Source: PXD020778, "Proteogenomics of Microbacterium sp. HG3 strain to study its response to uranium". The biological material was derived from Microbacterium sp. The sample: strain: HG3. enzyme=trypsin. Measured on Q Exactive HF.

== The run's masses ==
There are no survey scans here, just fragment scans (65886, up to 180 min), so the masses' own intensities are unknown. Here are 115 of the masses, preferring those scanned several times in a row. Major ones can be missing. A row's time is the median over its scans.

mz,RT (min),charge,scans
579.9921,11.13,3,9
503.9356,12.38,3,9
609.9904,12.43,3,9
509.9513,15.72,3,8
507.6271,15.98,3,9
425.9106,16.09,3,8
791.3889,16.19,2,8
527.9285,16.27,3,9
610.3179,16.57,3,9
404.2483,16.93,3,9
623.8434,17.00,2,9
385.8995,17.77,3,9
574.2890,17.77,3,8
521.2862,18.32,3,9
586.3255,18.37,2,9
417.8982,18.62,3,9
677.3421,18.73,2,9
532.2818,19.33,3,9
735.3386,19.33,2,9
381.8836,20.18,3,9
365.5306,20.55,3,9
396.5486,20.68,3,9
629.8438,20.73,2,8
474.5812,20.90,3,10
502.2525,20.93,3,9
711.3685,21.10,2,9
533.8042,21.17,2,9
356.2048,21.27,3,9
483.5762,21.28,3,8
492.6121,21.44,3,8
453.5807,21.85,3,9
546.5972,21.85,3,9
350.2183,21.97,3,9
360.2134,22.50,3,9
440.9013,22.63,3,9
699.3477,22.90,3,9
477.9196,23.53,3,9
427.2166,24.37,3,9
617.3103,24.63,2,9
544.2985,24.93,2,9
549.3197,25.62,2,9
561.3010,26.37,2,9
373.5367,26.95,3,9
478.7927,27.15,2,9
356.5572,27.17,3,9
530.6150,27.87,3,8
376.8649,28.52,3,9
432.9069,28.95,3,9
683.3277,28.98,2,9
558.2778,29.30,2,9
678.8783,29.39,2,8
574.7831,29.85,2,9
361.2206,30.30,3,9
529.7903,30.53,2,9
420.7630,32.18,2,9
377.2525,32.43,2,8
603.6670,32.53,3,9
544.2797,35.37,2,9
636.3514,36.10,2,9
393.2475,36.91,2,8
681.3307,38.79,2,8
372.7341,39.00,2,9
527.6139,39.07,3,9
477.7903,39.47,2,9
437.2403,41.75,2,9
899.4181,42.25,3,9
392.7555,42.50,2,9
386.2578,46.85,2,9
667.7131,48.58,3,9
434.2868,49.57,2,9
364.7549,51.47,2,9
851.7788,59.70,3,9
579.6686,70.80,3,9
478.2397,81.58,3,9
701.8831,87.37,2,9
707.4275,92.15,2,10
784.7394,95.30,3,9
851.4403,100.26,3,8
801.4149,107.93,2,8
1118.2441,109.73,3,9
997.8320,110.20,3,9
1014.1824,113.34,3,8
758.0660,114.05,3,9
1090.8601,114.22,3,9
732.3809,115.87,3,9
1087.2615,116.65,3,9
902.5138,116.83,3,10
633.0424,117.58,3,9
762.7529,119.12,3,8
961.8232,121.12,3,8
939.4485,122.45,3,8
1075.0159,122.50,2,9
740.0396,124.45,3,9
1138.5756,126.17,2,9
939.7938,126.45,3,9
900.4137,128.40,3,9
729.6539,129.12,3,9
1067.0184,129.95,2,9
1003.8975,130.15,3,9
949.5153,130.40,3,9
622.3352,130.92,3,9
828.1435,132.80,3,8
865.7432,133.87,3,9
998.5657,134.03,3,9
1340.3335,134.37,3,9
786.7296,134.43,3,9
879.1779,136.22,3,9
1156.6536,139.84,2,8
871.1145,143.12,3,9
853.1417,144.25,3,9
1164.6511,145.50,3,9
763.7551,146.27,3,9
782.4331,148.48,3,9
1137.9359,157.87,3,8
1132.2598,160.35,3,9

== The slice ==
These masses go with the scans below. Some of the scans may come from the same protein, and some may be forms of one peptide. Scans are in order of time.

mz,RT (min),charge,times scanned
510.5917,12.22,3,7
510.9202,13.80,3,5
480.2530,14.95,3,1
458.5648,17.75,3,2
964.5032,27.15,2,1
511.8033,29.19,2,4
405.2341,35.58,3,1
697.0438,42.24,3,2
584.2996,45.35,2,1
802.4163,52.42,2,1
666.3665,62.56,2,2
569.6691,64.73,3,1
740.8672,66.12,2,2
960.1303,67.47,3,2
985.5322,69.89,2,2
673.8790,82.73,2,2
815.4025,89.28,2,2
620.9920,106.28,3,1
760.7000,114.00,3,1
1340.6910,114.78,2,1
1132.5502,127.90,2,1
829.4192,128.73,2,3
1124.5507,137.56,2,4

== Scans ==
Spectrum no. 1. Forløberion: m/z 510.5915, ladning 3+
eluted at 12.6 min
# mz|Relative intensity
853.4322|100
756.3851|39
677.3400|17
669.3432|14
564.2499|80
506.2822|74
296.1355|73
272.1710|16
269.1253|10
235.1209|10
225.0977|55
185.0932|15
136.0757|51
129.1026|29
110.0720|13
Identified fragments: 272.17 [y2 +PR], 506.28 [y4 +PH], 669.34 [y5 +Y], 756.39 [y6 +S], 853.43 [y7 +P], 225.10 [b2 +SH], 296.14 [b3 +A], 564.25 [b6 +PNG], 677.34 [b7 +I], 185.09 [int(PS)], 269.13 [int(PNG)], 110.07 [imm H], 136.08 [imm Y]
Peptide candidates: {"SHAPNGIPSYPHPR": "99%"}

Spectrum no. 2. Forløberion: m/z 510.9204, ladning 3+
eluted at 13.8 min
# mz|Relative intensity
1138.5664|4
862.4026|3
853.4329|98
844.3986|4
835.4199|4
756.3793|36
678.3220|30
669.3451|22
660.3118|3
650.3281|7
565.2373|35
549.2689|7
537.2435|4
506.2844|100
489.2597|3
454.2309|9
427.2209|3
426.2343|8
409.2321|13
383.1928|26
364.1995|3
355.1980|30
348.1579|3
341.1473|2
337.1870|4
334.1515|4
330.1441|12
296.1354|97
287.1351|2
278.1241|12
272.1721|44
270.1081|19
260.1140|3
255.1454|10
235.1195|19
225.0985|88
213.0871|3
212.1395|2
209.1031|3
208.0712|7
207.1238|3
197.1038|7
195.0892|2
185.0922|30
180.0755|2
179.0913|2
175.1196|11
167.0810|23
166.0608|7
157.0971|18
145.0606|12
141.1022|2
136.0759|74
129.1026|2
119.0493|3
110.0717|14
Against scan 1, the neutral mass is about 0.99 Da heavier. The peaks in common include scan 1's b2, b3, y2, y4, y5, y6 and y7. Shifted by that mass: scan 1's b6 to 565.24, b7 to 678.32.
Identified fragments: 175.12 [y1 +R], 272.17 [y2 +P], 409.23 [y3 +H], 506.28 [y4 +P], 669.35 [y5 +Y], 756.38 [y6 +S], 853.43 [y7 +P], 427.22 [y7 2+], 1138.57 [y10 +N(+0.98)GI], 225.10 [b2 +SH], 296.14 [b3 +A], 565.24 [b6 +PN(+0.98)G], 678.32 [b7 +I], 862.40 [b9 +PS], 255.15 [y2-NH3], 489.26 [y4-NH3], 835.42 [y7-H2O], 278.12 [b3-H2O], 660.31 [b7-H2O], 844.40 [b9-H2O], 197.10 [a2], 537.24 [a6], 650.33 [a7], 157.10 [int(PS-CO)], 167.08 [int(PS-H2O)], 185.09 [int(PS)], 207.12 [int(PH-CO)], 209.10 [int(HA)], 213.09 [int(PN(+0.98))], 235.12 [int(PH)], 270.11 [int(PN(+0.98)G)], 330.14 [int(PSY-H2O)], 341.15 [int(APN(+0.98)G)], 348.16 [int(PSY)], 355.20 [int(GIPS)], 383.19 [int(PN(+0.98)GI)], 110.07 [imm H], 136.08 [imm Y]
Peptide candidates: {"SHAPN(+0.98)GIPSYPHPR": "95%"}

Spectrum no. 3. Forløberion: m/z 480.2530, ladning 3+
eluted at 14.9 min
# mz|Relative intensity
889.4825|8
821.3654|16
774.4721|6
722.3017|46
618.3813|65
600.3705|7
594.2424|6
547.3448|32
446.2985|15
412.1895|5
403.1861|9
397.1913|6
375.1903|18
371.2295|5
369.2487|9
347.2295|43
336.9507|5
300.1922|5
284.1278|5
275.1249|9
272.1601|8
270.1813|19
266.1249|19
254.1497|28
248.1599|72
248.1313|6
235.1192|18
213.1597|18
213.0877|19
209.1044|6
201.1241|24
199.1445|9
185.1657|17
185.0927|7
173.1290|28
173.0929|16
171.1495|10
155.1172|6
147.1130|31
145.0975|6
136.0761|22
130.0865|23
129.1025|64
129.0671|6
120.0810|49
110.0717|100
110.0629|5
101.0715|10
Identified fragments: 147.11 [y1 +K], 248.16 [y2 +T], 347.23 [y3 +V], 446.30 [y4 +V], 547.34 [y5 +T], 618.38 [y6 +A], 774.47 [y8 +GV], 129.07 [b2 +GA], 266.12 [b3 +H], 403.19 [b4 +H], 722.30 [b7 +FDG], 821.37 [b8 +V], 129.10 [y1-H2O], 130.09 [y1-NH3], 600.37 [y6-H2O], 101.07 [a2], 375.19 [a4], 145.10 [int(AT-CO)], 171.15 [int(VV-CO)], 173.09 [int(AT)], 173.13 [int(TV-CO)], 199.14 [int(VV)], 201.12 [int(TV)], 209.10 [int(AH)], 254.15 [int(VAT-H2O)], 272.16 [int(VAT)], 275.12 [int(HH)], 300.19 [int(TVV)], 371.23 [int(VATV)], 110.07 [imm H], 120.08 [imm F]
Peptide candidates: {"GAHHFDGVATVVTK": "99%"}
From: Pantothenate synthetase (panC, A0AAD3X029, Microbacterium maritypicum)

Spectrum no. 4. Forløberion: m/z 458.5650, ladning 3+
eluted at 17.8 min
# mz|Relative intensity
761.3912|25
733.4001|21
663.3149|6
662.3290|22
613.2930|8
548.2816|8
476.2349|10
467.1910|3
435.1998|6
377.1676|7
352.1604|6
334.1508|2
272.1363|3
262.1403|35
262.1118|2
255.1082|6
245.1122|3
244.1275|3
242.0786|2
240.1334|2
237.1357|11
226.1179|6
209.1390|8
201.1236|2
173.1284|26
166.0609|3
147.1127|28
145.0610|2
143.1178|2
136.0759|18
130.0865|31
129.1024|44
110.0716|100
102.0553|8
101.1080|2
Identified fragments: 147.11 [y1 +K], 262.14 [y2 +D], 377.17 [y3 +D], 476.23 [y4 +V], 613.29 [y5 +H], 272.14 [b2 +DR], 435.20 [b3 +Y], 548.28 [b4 +L], 662.33 [b5 +N], 761.39 [b6 +V], 129.10 [y1-H2O], 130.09 [y1-NH3], 244.13 [y2-H2O], 245.11 [y2-NH3], 255.11 [b2-NH3], 733.40 [a6], 209.14 [int(VH-CO)], 237.14 [int(VH)], 352.16 [int(HVD)], 467.19 [int(HVDD)], 101.11 [imm K], 110.07 [imm H], 136.08 [imm Y]
Peptide candidates: {"DRYLNVHVDDK": "99%"}

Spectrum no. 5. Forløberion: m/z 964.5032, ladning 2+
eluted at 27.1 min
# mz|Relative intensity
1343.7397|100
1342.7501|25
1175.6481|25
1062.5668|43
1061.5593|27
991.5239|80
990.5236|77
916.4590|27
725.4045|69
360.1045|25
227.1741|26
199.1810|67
Identified fragments: 725.40 [y7], 990.52 [y9 +HQ], 1061.56 [y10 +A], 227.17 [b2 +LI], 199.18 [a2], 360.10 [int(DED)], 991.52 [y9 13C]
Peptide candidates: {"LIDEDPALAHQHALAASR": "90%"}
From: Uncharacterized protein (NS220_13970, A0A147EUG3, Microbacterium testaceum)

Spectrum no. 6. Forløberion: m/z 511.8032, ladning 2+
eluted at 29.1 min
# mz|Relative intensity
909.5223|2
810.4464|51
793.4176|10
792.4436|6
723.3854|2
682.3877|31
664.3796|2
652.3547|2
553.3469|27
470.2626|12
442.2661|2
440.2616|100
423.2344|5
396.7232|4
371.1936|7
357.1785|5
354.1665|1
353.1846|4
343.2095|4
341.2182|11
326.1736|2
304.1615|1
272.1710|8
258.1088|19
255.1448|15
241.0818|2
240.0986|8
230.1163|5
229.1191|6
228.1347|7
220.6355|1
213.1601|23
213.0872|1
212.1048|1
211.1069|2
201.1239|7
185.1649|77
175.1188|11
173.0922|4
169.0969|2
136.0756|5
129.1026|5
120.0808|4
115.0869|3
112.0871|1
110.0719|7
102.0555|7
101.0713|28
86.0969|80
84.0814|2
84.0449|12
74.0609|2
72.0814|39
Identified fragments: 175.12 [y1 +R], 272.17 [y2 +P], 343.21 [y3 +A], 440.26 [y4 +P], 220.64 [y4 2+], 553.35 [y5 +I], 682.39 [y6 +E], 810.45 [y7 +Q], 909.52 [y8 +V], 213.16 [b2 +LV], 341.22 [b3 +Q], 470.26 [b4 +E], 255.14 [y2-NH3], 423.23 [y4-NH3], 664.38 [y6-H2O], 792.44 [y7-H2O], 793.42 [y7-NH3], 396.72 [y7-H2O 2+], 185.16 [a2], 442.27 [a4], 169.10 [int(PA)], 228.13 [int(VQ)], 240.10 [int(QE-H2O)], 258.11 [int(QE)], 353.18 [int(QEI-H2O)], 357.18 [int(VQE)], 371.19 [int(QEI)], 72.08 [imm V], 84.04 [imm E-H2O], 86.10 [imm L/I], 101.07 [imm Q], 102.06 [imm E], 112.09 [imm R-NH3]
Peptide candidates: {"LVQEIPAPR": "99%"}

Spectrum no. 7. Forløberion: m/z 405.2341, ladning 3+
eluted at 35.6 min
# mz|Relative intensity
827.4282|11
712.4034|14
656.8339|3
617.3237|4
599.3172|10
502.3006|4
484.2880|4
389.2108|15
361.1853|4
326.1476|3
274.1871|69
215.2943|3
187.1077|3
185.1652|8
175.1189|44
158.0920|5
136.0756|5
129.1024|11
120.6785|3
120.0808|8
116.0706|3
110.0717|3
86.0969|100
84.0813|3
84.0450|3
Identified fragments: 175.12 [y1 +R], 274.19 [y2 +V], 389.21 [y3 +D], 502.30 [y4 +L], 617.32 [y5 +D], 484.29 [b4], 712.40 [b6 +LD], 158.09 [y1-NH3], 599.32 [y5-H2O], 827.43 [y7-H2O], 185.17 [a2], 86.10 [imm L/I]
Peptide candidates: {"IVRDLDLDVR": "80%", "LVRDLDLDVR": "15%"}
I/L variants: identical fragment masses.
From: a variant or close relative of Pantothenate synthetase (panC, A0AAD3X029, Microbacterium maritypicum)

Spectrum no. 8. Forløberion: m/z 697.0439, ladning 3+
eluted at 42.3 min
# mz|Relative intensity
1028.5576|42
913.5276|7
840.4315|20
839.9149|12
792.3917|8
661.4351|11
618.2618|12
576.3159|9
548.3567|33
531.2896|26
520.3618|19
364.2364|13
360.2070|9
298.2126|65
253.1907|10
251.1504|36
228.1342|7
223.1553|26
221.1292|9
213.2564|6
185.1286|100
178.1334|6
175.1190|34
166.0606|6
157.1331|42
Identified fragments: 175.12 [y1 +R], 576.32 [y5], 792.39 [y7 +SE], 531.29 [y9 2+ +LR], 839.91 [y14 2+], 185.13 [b2 +IA], 298.21 [b3 +L], 548.36 [b5 +LH], 661.44 [b6 +I], 913.53 [b8 +HD], 1028.56 [b9 +D], 157.13 [a2], 520.36 [a5], 223.16 [int(LH-CO)], 228.13 [int(NL)], 251.15 [int(LH)], 364.24 [int(LLH)]
Peptide candidates: {"IALLHIHDDLRSENLSSR": "99%"}

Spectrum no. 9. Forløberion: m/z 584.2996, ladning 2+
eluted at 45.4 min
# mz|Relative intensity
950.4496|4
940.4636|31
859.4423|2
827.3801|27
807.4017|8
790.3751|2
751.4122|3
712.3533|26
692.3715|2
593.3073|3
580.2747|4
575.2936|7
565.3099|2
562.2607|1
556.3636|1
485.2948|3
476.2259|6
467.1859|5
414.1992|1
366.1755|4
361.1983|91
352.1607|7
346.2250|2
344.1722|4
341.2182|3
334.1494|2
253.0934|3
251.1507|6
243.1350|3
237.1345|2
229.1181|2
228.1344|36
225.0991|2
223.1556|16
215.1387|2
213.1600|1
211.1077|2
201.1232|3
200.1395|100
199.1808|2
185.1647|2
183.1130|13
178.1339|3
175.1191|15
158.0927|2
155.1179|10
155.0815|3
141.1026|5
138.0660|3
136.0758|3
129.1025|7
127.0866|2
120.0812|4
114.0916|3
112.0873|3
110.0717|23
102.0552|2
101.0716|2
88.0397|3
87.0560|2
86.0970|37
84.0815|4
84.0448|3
Identified fragments: 175.12 [y1 +R], 361.20 [y2 +W], 476.23 [y3 +D], 575.29 [y4 +V], 712.35 [y5 +H], 827.38 [y6 +D], 940.46 [y7 +I], 228.13 [b2 +NI], 341.22 [b3 +I], 593.31 [b5 +DH], 692.37 [b6 +V], 807.40 [b7 +D], 158.09 [y1-NH3], 344.17 [y2-NH3], 211.11 [b2-NH3], 790.38 [b7-NH3], 87.06 [a1], 200.14 [a2], 565.31 [a5], 201.12 [int(ID-CO)], 225.10 [int(DH-CO)], 229.12 [int(ID)], 237.13 [int(HV)], 253.09 [int(DH)], 352.16 [int(DHV)], 366.18 [int(IDH)], 467.19 [int(DHVD)], 86.10 [imm L/I], 88.04 [imm D], 110.07 [imm H], 112.09 [imm R-NH3]
Peptide candidates: {"NIIDHVDWR": "99%"}

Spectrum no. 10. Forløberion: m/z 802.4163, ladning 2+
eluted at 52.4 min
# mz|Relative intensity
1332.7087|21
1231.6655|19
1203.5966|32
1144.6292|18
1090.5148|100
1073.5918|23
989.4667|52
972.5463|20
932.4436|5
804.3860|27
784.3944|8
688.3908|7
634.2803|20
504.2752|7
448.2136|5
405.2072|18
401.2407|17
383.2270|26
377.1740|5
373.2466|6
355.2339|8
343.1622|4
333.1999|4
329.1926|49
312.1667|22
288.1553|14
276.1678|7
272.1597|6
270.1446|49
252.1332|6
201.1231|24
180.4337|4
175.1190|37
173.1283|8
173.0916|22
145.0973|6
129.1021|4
Identified fragments: 175.12 [y1 +R], 377.17 [y3 +SD], 448.21 [y4 +A], 634.28 [y6 +GE], 804.39 [y8 +GI], 932.44 [y9 +Q], 989.47 [y10 +G], 1090.51 [y11 +T], 1203.60 [y12 +I], 201.12 [b2 +LS], 288.16 [b3 +S], 401.24 [b4 +L], 270.14 [b3-H2O], 383.23 [b4-H2O], 173.13 [a2], 373.25 [a4], 272.16 [int(ITG)]
Peptide candidates: {"LSSLITGQGIGEASDR": "99%"}

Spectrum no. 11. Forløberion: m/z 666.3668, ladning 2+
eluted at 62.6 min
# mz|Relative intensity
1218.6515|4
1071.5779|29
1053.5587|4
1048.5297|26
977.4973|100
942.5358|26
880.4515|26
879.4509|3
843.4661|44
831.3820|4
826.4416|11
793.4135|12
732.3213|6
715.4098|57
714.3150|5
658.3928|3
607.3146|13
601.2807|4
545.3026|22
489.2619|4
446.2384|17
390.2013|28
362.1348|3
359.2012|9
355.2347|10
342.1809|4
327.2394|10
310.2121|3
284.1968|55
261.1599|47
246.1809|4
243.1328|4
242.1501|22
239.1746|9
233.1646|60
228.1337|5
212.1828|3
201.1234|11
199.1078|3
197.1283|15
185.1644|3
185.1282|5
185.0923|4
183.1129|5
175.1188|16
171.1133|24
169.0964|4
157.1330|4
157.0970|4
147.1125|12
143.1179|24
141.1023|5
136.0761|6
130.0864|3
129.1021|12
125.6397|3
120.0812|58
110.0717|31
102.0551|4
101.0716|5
Identified fragments: 175.12 [y1 +R], 359.20 [y3 +PS], 446.24 [y4 +S], 545.30 [y5 +V], 658.39 [y6 +I], 715.41 [y7 +G], 843.47 [y8 +Q], 942.54 [y9 +V], 1071.58 [y10 +E], 261.16 [b2 +FL], 390.20 [b3 +E], 342.18 [y3-NH3], 826.44 [y8-NH3], 1053.56 [b10-NH3], 233.16 [a2], 157.10 [int(SP-CO)], 185.09 [int(SP)], 228.13 [int(VQ)], 243.13 [int(LE)], 101.07 [imm Q], 102.06 [imm E], 120.08 [imm F]
Peptide candidates: {"FLEVQGIVSPSR": "99%"}
Probably co-isolated: LGIAPSSVTEMVK (2+, m/z 666.37): 147.11 [y1], 171.11 [b2], 246.18 [y2], 284.20 [b3], 355.23 [b4], 607.31 [y5], 793.41 [y7], 977.50 [y9], 1048.53 [y10]

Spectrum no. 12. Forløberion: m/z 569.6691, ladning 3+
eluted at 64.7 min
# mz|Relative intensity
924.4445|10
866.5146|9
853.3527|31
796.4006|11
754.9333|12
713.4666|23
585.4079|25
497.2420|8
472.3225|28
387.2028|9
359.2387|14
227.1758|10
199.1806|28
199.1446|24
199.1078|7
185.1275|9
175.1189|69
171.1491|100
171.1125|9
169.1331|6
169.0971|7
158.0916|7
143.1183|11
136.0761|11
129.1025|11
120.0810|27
Identified fragments: 175.12 [y1 +R], 359.24 [y3 +LA], 472.32 [y4 +L], 585.41 [y5 +L], 713.47 [y7 +GA], 754.93 [y15 2+], 199.14 [b2 +VV], 158.09 [y1-NH3], 171.15 [a2], 169.10 [int(PA)], 185.13 [int(AL)], 199.18 [int(LL-CO)], 227.18 [int(LL)]
Peptide candidates: {"VVPARGDALDGALLLAR": "90%"}

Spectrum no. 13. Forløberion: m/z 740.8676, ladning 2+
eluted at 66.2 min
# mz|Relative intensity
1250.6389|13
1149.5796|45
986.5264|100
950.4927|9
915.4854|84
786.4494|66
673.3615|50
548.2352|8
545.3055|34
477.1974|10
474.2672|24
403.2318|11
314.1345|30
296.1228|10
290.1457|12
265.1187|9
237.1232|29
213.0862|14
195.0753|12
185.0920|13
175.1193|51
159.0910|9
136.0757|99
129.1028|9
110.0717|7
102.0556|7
Identified fragments: 175.12 [y1 +R], 290.15 [y2 +D], 403.23 [y3 +I], 474.27 [y4 +A], 545.31 [y5 +A], 673.36 [y6 +Q], 786.45 [y7 +L], 915.49 [y8 +E], 986.53 [y9 +A], 1149.58 [y10 +Y], 1250.64 [y11 +T], 213.09 [b2-H2O], 314.13 [b3-H2O], 477.20 [b4-H2O], 548.24 [b5-H2O], 102.06 [a1], 237.12 [int(TY-CO)], 265.12 [int(TY)], 136.08 [imm Y]
Peptide candidates: {"ETTYAELQAAIDR": "99%"}

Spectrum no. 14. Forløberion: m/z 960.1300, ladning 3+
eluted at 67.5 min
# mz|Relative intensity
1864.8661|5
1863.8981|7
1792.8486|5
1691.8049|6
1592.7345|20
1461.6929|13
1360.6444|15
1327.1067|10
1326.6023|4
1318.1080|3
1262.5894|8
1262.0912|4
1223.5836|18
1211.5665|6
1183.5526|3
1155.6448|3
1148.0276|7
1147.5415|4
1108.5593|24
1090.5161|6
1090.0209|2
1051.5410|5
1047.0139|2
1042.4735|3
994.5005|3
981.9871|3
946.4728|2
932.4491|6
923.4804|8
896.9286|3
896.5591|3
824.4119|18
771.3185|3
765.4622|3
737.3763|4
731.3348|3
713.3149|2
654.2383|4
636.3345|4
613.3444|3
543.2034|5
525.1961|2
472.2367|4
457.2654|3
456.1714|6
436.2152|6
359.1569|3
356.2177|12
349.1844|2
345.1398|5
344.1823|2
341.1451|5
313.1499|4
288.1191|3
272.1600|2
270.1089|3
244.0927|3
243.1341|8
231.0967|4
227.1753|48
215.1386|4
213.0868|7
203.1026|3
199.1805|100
Identified fragments: 349.18 [y3 +SSR], 436.22 [y4 +S], 636.33 [y6 +SL], 737.38 [y7 +T], 824.41 [y8 +S], 923.48 [y9 +V], 1051.54 [y11 +GA], 1108.56 [y12 +G], 1223.58 [y13 +D], 1360.64 [y14 +H], 1461.69 [y15 +T], 1592.73 [y16 +M], 1691.80 [y17 +V], 1792.85 [y18 +T], 896.93 [y18 2+], 1863.90 [y19 +A], 932.45 [y19 2+], 981.99 [y20 2+ +V], 1090.02 [y22 2+ +SE], 1147.54 [y23 2+ +D], 1211.57 [y25 2+ +GA], 1262.09 [y26 2+ +T], 1326.60 [y27 2+ +E], 227.18 [b2 +LI], 356.22 [b3 +E], 457.27 [b4 +T], 199.18 [a2], 203.10 [int(ET-CO)], 213.09 [int(ET-H2O)], 215.14 [int(IE-CO)], 231.10 [int(ET)], 243.13 [int(IE)], 244.09 [int(GAD)], 270.11 [int(ETG-H2O)], 272.16 [int(VAT)], 288.12 [int(ETG)], 344.18 [int(IET)], 345.14 [int(TGAD)], 359.16 [int(ETGA)], 1090.52 [y22 2+ 13C], 1262.59 [y26 2+ 13C], 1327.11 [y27 2+ 13C]
Peptide candidates: {"LIETGADSEVATVMTHDGGAVSTSLSSSR": "99%"}

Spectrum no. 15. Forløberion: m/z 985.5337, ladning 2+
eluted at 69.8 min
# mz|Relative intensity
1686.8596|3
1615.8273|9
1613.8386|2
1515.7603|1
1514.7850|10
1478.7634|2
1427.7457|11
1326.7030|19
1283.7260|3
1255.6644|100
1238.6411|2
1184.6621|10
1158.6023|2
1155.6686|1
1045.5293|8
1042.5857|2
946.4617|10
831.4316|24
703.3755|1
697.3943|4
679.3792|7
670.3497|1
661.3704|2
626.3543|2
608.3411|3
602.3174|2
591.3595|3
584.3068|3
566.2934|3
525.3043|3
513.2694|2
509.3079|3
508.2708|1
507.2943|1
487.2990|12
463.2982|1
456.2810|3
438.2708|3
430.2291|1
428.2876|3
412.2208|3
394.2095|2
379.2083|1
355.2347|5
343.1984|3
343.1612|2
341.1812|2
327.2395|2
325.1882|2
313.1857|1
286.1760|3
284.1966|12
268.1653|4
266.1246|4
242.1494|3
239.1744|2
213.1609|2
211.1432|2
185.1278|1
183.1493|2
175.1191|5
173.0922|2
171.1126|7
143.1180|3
Identified fragments: 175.12 [y1 +R], 487.30 [y4 +AQI], 703.38 [y6 +TD], 831.43 [y8 +GA], 946.46 [y9 +D], 1045.53 [y10 +V], 1158.60 [y11 +I], 1255.66 [y12 +P], 1326.70 [y13 +A], 1427.75 [y14 +T], 1514.79 [y15 +S], 1615.83 [y16 +T], 1686.86 [y17 +A], 171.11 [b2 +GI], 284.20 [b3 +L], 355.23 [b4 +A], 456.28 [b5 +T], 1238.64 [y12-NH3], 438.27 [b5-H2O], 525.30 [b6-H2O], 626.35 [b7-H2O], 697.39 [b8-H2O], 143.12 [a2], 327.24 [a4], 428.29 [a5], 173.09 [int(AT)], 183.15 [int(PI-CO)], 185.13 [int(LA)], 211.14 [int(PI)], 242.15 [int(QI)], 268.17 [int(LAT-H2O)], 286.18 [int(LAT)], 313.19 [int(AQI)], 343.16 [int(VDGA)]
Peptide candidates: {"GILATSTAPIVDGATDAQIR": "99%"}
From: N-acetyl-gamma-glutamyl-phosphate reductase (argC, A0ACD4BA41, Microbacterium maritypicum)
Probably co-isolated: VLIHQPAMGEAGHGQASDIEIQAAEILR (3+, m/z 985.51): 213.16 [b2], 591.36 [b5], 1042.59 [y9], 1155.67 [y10], 1613.84 [y15]

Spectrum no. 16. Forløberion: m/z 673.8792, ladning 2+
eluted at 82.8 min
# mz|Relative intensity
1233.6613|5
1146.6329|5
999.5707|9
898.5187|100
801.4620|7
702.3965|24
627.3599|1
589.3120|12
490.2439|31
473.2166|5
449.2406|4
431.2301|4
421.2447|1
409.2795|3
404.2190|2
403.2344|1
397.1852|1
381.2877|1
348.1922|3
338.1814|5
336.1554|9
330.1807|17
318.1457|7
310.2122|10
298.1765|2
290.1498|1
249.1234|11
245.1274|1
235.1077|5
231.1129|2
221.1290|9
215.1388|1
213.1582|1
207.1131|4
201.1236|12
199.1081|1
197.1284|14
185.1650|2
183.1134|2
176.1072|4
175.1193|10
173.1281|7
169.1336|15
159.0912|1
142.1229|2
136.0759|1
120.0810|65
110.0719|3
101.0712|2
Identified fragments: 175.12 [y1 +R], 490.24 [y4 +PMS], 589.31 [y5 +V], 702.40 [y6 +L], 801.46 [y7 +V], 898.52 [y8 +P], 999.57 [y9 +T], 1146.63 [y10 +F], 1233.66 [y11 +S], 201.12 [b2 +IS], 348.19 [b3 +F], 449.24 [b4 +T], 245.13 [y2-NH3], 473.22 [y4-NH3], 183.11 [b2-H2O], 330.18 [b3-H2O], 431.23 [b4-H2O], 173.13 [a2], 421.24 [a4], 169.13 [int(PV-CO)], 185.17 [int(VL-CO)], 197.13 [int(PV)], 199.11 [int(TP)], 207.11 [int(SF-CO)], 213.16 [int(VL)], 221.13 [int(FT-CO)], 231.11 [int(FT-H2O)], 235.11 [int(SF)], 249.12 [int(FT)], 298.18 [int(TPV)], 310.21 [int(PVL)], 318.15 [int(SFT-H2O)], 336.16 [int(SFT)], 409.28 [int(PVLV)], 120.08 [imm F]
Peptide candidates: {"ISFTPVLVPMSR": "98%"}
From: N-acetyl-gamma-glutamyl-phosphate reductase (argC, A0ACD4BA41, Microbacterium maritypicum)

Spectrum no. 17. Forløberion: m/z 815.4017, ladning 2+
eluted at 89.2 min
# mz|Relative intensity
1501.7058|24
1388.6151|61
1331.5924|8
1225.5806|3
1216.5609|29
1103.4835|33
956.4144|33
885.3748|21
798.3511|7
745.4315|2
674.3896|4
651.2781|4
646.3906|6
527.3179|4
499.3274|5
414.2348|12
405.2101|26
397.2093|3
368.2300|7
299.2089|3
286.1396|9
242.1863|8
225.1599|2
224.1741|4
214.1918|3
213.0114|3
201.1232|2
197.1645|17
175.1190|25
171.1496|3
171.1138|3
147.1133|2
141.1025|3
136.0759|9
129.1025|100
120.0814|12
Identified fragments: 175.12 [y1 +R], 405.21 [y3 +TE], 651.28 [y5 +MD], 798.35 [y6 +F], 885.37 [y7 +S], 956.41 [y8 +A], 1103.48 [y9 +F], 1216.56 [y10 +L], 1331.59 [y11 +D], 1388.62 [y12 +G], 1501.71 [y13 +I], 242.19 [b2 +KI], 299.21 [b3 +G], 414.23 [b4 +D], 527.32 [b5 +L], 674.39 [b6 +F], 745.43 [b7 +A], 1225.58 [b11], 224.17 [b2-H2O], 225.16 [b2-NH3], 397.21 [b4-NH3], 214.19 [a2], 499.33 [a5], 646.39 [a6], 171.11 [int(IG)], 286.14 [int(IGD)], 120.08 [imm F]
Peptide candidates: {"KIGDLFASFMDTER": "99%"}

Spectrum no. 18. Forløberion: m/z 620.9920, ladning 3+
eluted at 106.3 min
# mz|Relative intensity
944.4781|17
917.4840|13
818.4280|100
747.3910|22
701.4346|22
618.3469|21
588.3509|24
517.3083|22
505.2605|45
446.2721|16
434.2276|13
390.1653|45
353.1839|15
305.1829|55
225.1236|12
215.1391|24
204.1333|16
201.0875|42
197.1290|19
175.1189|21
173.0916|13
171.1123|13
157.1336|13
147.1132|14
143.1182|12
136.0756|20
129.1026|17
Identified fragments: 147.11 [y1 +K], 204.13 [y2 +G], 305.18 [y3 +T], 434.23 [y4 +E], 505.26 [y5 +A], 618.35 [y6 +I], 747.39 [y7 +E], 818.43 [y8 +A], 917.48 [y9 +V], 944.48 [b8], 129.10 [y1-H2O], 225.12 [b2-H2O], 353.18 [b3-H2O], 215.14 [a2], 143.12 [int(VA-CO)], 171.11 [int(VA)], 173.09 [int(AE-CO)], 201.09 [int(AE)], 390.17 [int(PYE)], 136.08 [imm Y]
Peptide candidates: {"ELQAPYELVAEIAETGK": "99%"}
From: Pyridoxal 5'-phosphate synthase subunit PdxS (pdxS, A0AAD3X558, Microbacterium maritypicum)

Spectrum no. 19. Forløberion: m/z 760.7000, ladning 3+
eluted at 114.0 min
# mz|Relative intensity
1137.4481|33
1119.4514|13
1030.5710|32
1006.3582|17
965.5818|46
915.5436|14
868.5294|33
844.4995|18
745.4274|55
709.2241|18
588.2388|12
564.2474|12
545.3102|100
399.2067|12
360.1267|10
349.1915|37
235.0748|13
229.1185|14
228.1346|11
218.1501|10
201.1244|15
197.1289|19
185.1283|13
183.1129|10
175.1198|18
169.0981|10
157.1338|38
Identified fragments: 218.15 [y2 +AK], 349.19 [y3 +M], 545.31 [y5 +PV], 745.43 [y7 +SI], 844.50 [y8 +V], 915.54 [y9 +A], 1030.57 [y10 +D], 235.07 [b2 +M(+15.99)S], 709.22 [b6], 1137.45 [b10], 201.12 [y2-NH3], 1006.36 [b9-H2O], 1119.45 [b10-H2O], 197.13 [int(PV)], 229.12 [int(ID)], 360.13 [int(PDM(+15.99))], 399.21 [int(PVMA)], 588.24 [int(PDM(+15.99)ID)]
Peptide candidates: {"M(+15.99)SDPDM(+15.99)IDSIIDAVSIPVMAK": "99%"}
From: Pyridoxal 5'-phosphate synthase subunit PdxS (pdxS, A0AAD3X558, Microbacterium maritypicum)

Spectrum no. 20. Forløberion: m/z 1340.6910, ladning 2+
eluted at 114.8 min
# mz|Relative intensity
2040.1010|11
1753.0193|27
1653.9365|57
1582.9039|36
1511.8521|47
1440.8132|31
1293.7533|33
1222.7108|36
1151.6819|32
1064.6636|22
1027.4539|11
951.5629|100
Identified fragments: 951.56 [y9], 1064.66 [y10 +L], 1151.68 [y11 +S], 1222.71 [y12 +A], 1293.75 [y13 +A], 1440.81 [y14 +F], 1511.85 [y15 +A], 1582.90 [y16 +A], 1653.94 [y17 +A], 1753.02 [y18 +V], 2040.10 [y21 +ESA], 1027.45 [b10]
Peptide candidates: {"SSTTTYESAVAAAFAASLPTPSPLIAR": "90%"}

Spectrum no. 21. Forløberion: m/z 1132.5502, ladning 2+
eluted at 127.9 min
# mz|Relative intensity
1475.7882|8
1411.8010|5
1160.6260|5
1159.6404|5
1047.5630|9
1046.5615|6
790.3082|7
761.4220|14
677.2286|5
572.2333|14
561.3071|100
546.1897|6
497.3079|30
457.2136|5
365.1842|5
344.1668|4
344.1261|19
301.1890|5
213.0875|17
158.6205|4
Identified fragments: 365.18 [y3 +M(+15.99)AK], 561.31 [y5 +PV], 761.42 [y7 +SI], 1046.56 [y10 +DAV], 1159.64 [y11 +I], 546.19 [b5], 677.23 [b6 +M], 790.31 [b7 +I], 301.19 [y3-CH4SO], 497.31 [y5-CH4SO], 213.09 [int(DP)], 344.13 [int(PDM)], 344.17 [int(PVM(+15.99))], 457.21 [int(PDMI)]
Peptide candidates: {"MSDPDMIDSIIDAVSIPVM(+15.99)AK": "90%"}
From: Pyridoxal 5'-phosphate synthase subunit PdxS (pdxS, A0AAD3X558, Microbacterium maritypicum)

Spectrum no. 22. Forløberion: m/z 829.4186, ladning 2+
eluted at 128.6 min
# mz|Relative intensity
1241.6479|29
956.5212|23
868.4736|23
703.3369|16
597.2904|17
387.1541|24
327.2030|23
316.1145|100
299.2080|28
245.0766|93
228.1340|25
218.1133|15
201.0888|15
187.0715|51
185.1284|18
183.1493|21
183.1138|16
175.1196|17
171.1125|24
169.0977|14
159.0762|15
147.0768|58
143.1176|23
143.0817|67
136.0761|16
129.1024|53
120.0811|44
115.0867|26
Identified fragments: 147.08 [y2 +AG], 218.11 [y3 +A], 171.11 [b2 +GL], 228.13 [b3 +G], 327.20 [b4 +V], 868.47 [b9], 143.12 [a2], 299.21 [a4], 316.11 [int(DEA)]
Peptide candidates: {"GLGVLDEALSVADEAAAG": "90%"}

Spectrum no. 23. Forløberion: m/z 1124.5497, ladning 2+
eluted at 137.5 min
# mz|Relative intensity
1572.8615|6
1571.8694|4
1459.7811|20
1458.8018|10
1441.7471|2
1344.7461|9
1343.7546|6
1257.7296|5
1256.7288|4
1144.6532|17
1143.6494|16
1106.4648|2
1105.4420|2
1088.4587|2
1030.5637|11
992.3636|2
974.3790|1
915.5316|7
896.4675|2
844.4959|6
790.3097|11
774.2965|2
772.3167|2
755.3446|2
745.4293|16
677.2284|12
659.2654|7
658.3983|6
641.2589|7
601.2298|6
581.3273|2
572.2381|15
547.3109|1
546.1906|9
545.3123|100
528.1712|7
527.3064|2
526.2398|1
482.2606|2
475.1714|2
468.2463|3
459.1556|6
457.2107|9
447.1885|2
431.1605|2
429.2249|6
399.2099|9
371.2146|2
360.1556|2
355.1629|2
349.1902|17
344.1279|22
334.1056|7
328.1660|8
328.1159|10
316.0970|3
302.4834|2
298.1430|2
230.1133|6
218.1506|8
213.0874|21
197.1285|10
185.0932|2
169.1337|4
Compared with scan 21, this peptide measures about 16.00 Da lighter. Shared peaks include that scan's b5, b6 and b7. Moved by the same mass: that scan's y3 to 349.19, y5 to 545.31, y7 to 745.43, y10 to 1030.56, y11 to 1143.65.
Identified fragments: 218.15 [y2 +AK], 349.19 [y3 +M], 545.31 [y5 +PV], 658.40 [y6 +I], 745.43 [y7 +S], 844.50 [y8 +V], 915.53 [y9 +A], 1030.56 [y10 +D], 1143.65 [y11 +I], 1256.73 [y12 +I], 1343.75 [y13 +S], 1458.80 [y14 +D], 1571.87 [y15 +I], 334.11 [b3 +MSD], 431.16 [b4 +P], 546.19 [b5 +D], 677.23 [b6 +M], 790.31 [b7 +I], 992.36 [b9 +DS], 1105.44 [b10 +I], 1441.75 [y14-NH3], 316.10 [b3-H2O], 528.17 [b5-H2O], 169.13 [int(PV-CO)], 185.09 [int(DP-CO)], 197.13 [int(PV)], 213.09 [int(DP)], 328.12 [int(DPD)], 344.13 [int(PDM)], 447.19 [int(MIDS)], 457.21 [int(PDMI)], 459.16 [int(DPDM)], 572.24 [int(PDMID)], 1144.65 [y11 13C], 1257.73 [y12 13C], 1572.86 [y15 13C]
Peptide candidates: {"MSDPDMIDSIIDAVSIPVMAK": "99%"}
From: Pyridoxal 5'-phosphate synthase subunit PdxS (pdxS, A0AAD3X558, Microbacterium maritypicum)

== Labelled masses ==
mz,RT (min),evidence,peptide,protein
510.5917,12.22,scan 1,SHAPNGIPSYPHPR,-
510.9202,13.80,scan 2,SHAPN(+0.98)GIPSYPHPR,-
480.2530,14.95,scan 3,GAHHFDGVATVVTK,panC
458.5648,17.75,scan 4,DRYLNVHVDDK,-
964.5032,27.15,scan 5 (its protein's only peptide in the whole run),LIDEDPALAHQHALAASR,Uncharacterized protein (A0A147EUG3) (rests on one peptide)
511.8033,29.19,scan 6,LVQEIPAPR,-
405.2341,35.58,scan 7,IVRDLDLDVR (I or L uncertain),a variant or close relative of panC
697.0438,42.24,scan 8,IALLHIHDDLRSENLSSR,-
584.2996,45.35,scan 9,NIIDHVDWR,-
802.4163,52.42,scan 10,LSSLITGQGIGEASDR,-
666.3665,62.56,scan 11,FLEVQGIVSPSR,-
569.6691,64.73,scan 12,VVPARGDALDGALLLAR,-
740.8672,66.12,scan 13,ETTYAELQAAIDR,-
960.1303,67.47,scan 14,LIETGADSEVATVMTHDGGAVSTSLSSSR,-
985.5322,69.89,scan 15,GILATSTAPIVDGATDAQIR,argC
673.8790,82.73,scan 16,ISFTPVLVPMSR,argC
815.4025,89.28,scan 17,KIGDLFASFMDTER,-
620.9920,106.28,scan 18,ELQAPYELVAEIAETGK,pdxS
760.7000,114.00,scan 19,M(+15.99)SDPDM(+15.99)IDSIIDAVSIPVMAK,pdxS
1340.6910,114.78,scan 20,SSTTTYESAVAAAFAASLPTPSPLIAR,-
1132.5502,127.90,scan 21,MSDPDMIDSIIDAVSIPVM(+15.99)AK,pdxS
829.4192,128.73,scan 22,GLGVLDEALSVADEAAAG,-
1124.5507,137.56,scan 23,MSDPDMIDSIIDAVSIPVMAK,pdxS

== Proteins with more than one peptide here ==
- Scans 3 and 7: 2 peptides of Pantothenate synthetase (panC, A0AAD3X029, Microbacterium maritypicum) or of its close relatives.
- Scans 15 and 16: 2 peptides of N-acetyl-gamma-glutamyl-phosphate reductase (argC, A0ACD4BA41, Microbacterium maritypicum). These scans cover residues 233-264 of its 350 residues.
- Scans 18, 19, 21 and 23: 2 peptides of Pyridoxal 5'-phosphate synthase subunit PdxS (pdxS, A0AAD3X558, Microbacterium maritypicum). These scans cover residues 64-84 and 191-207 of its 297 residues.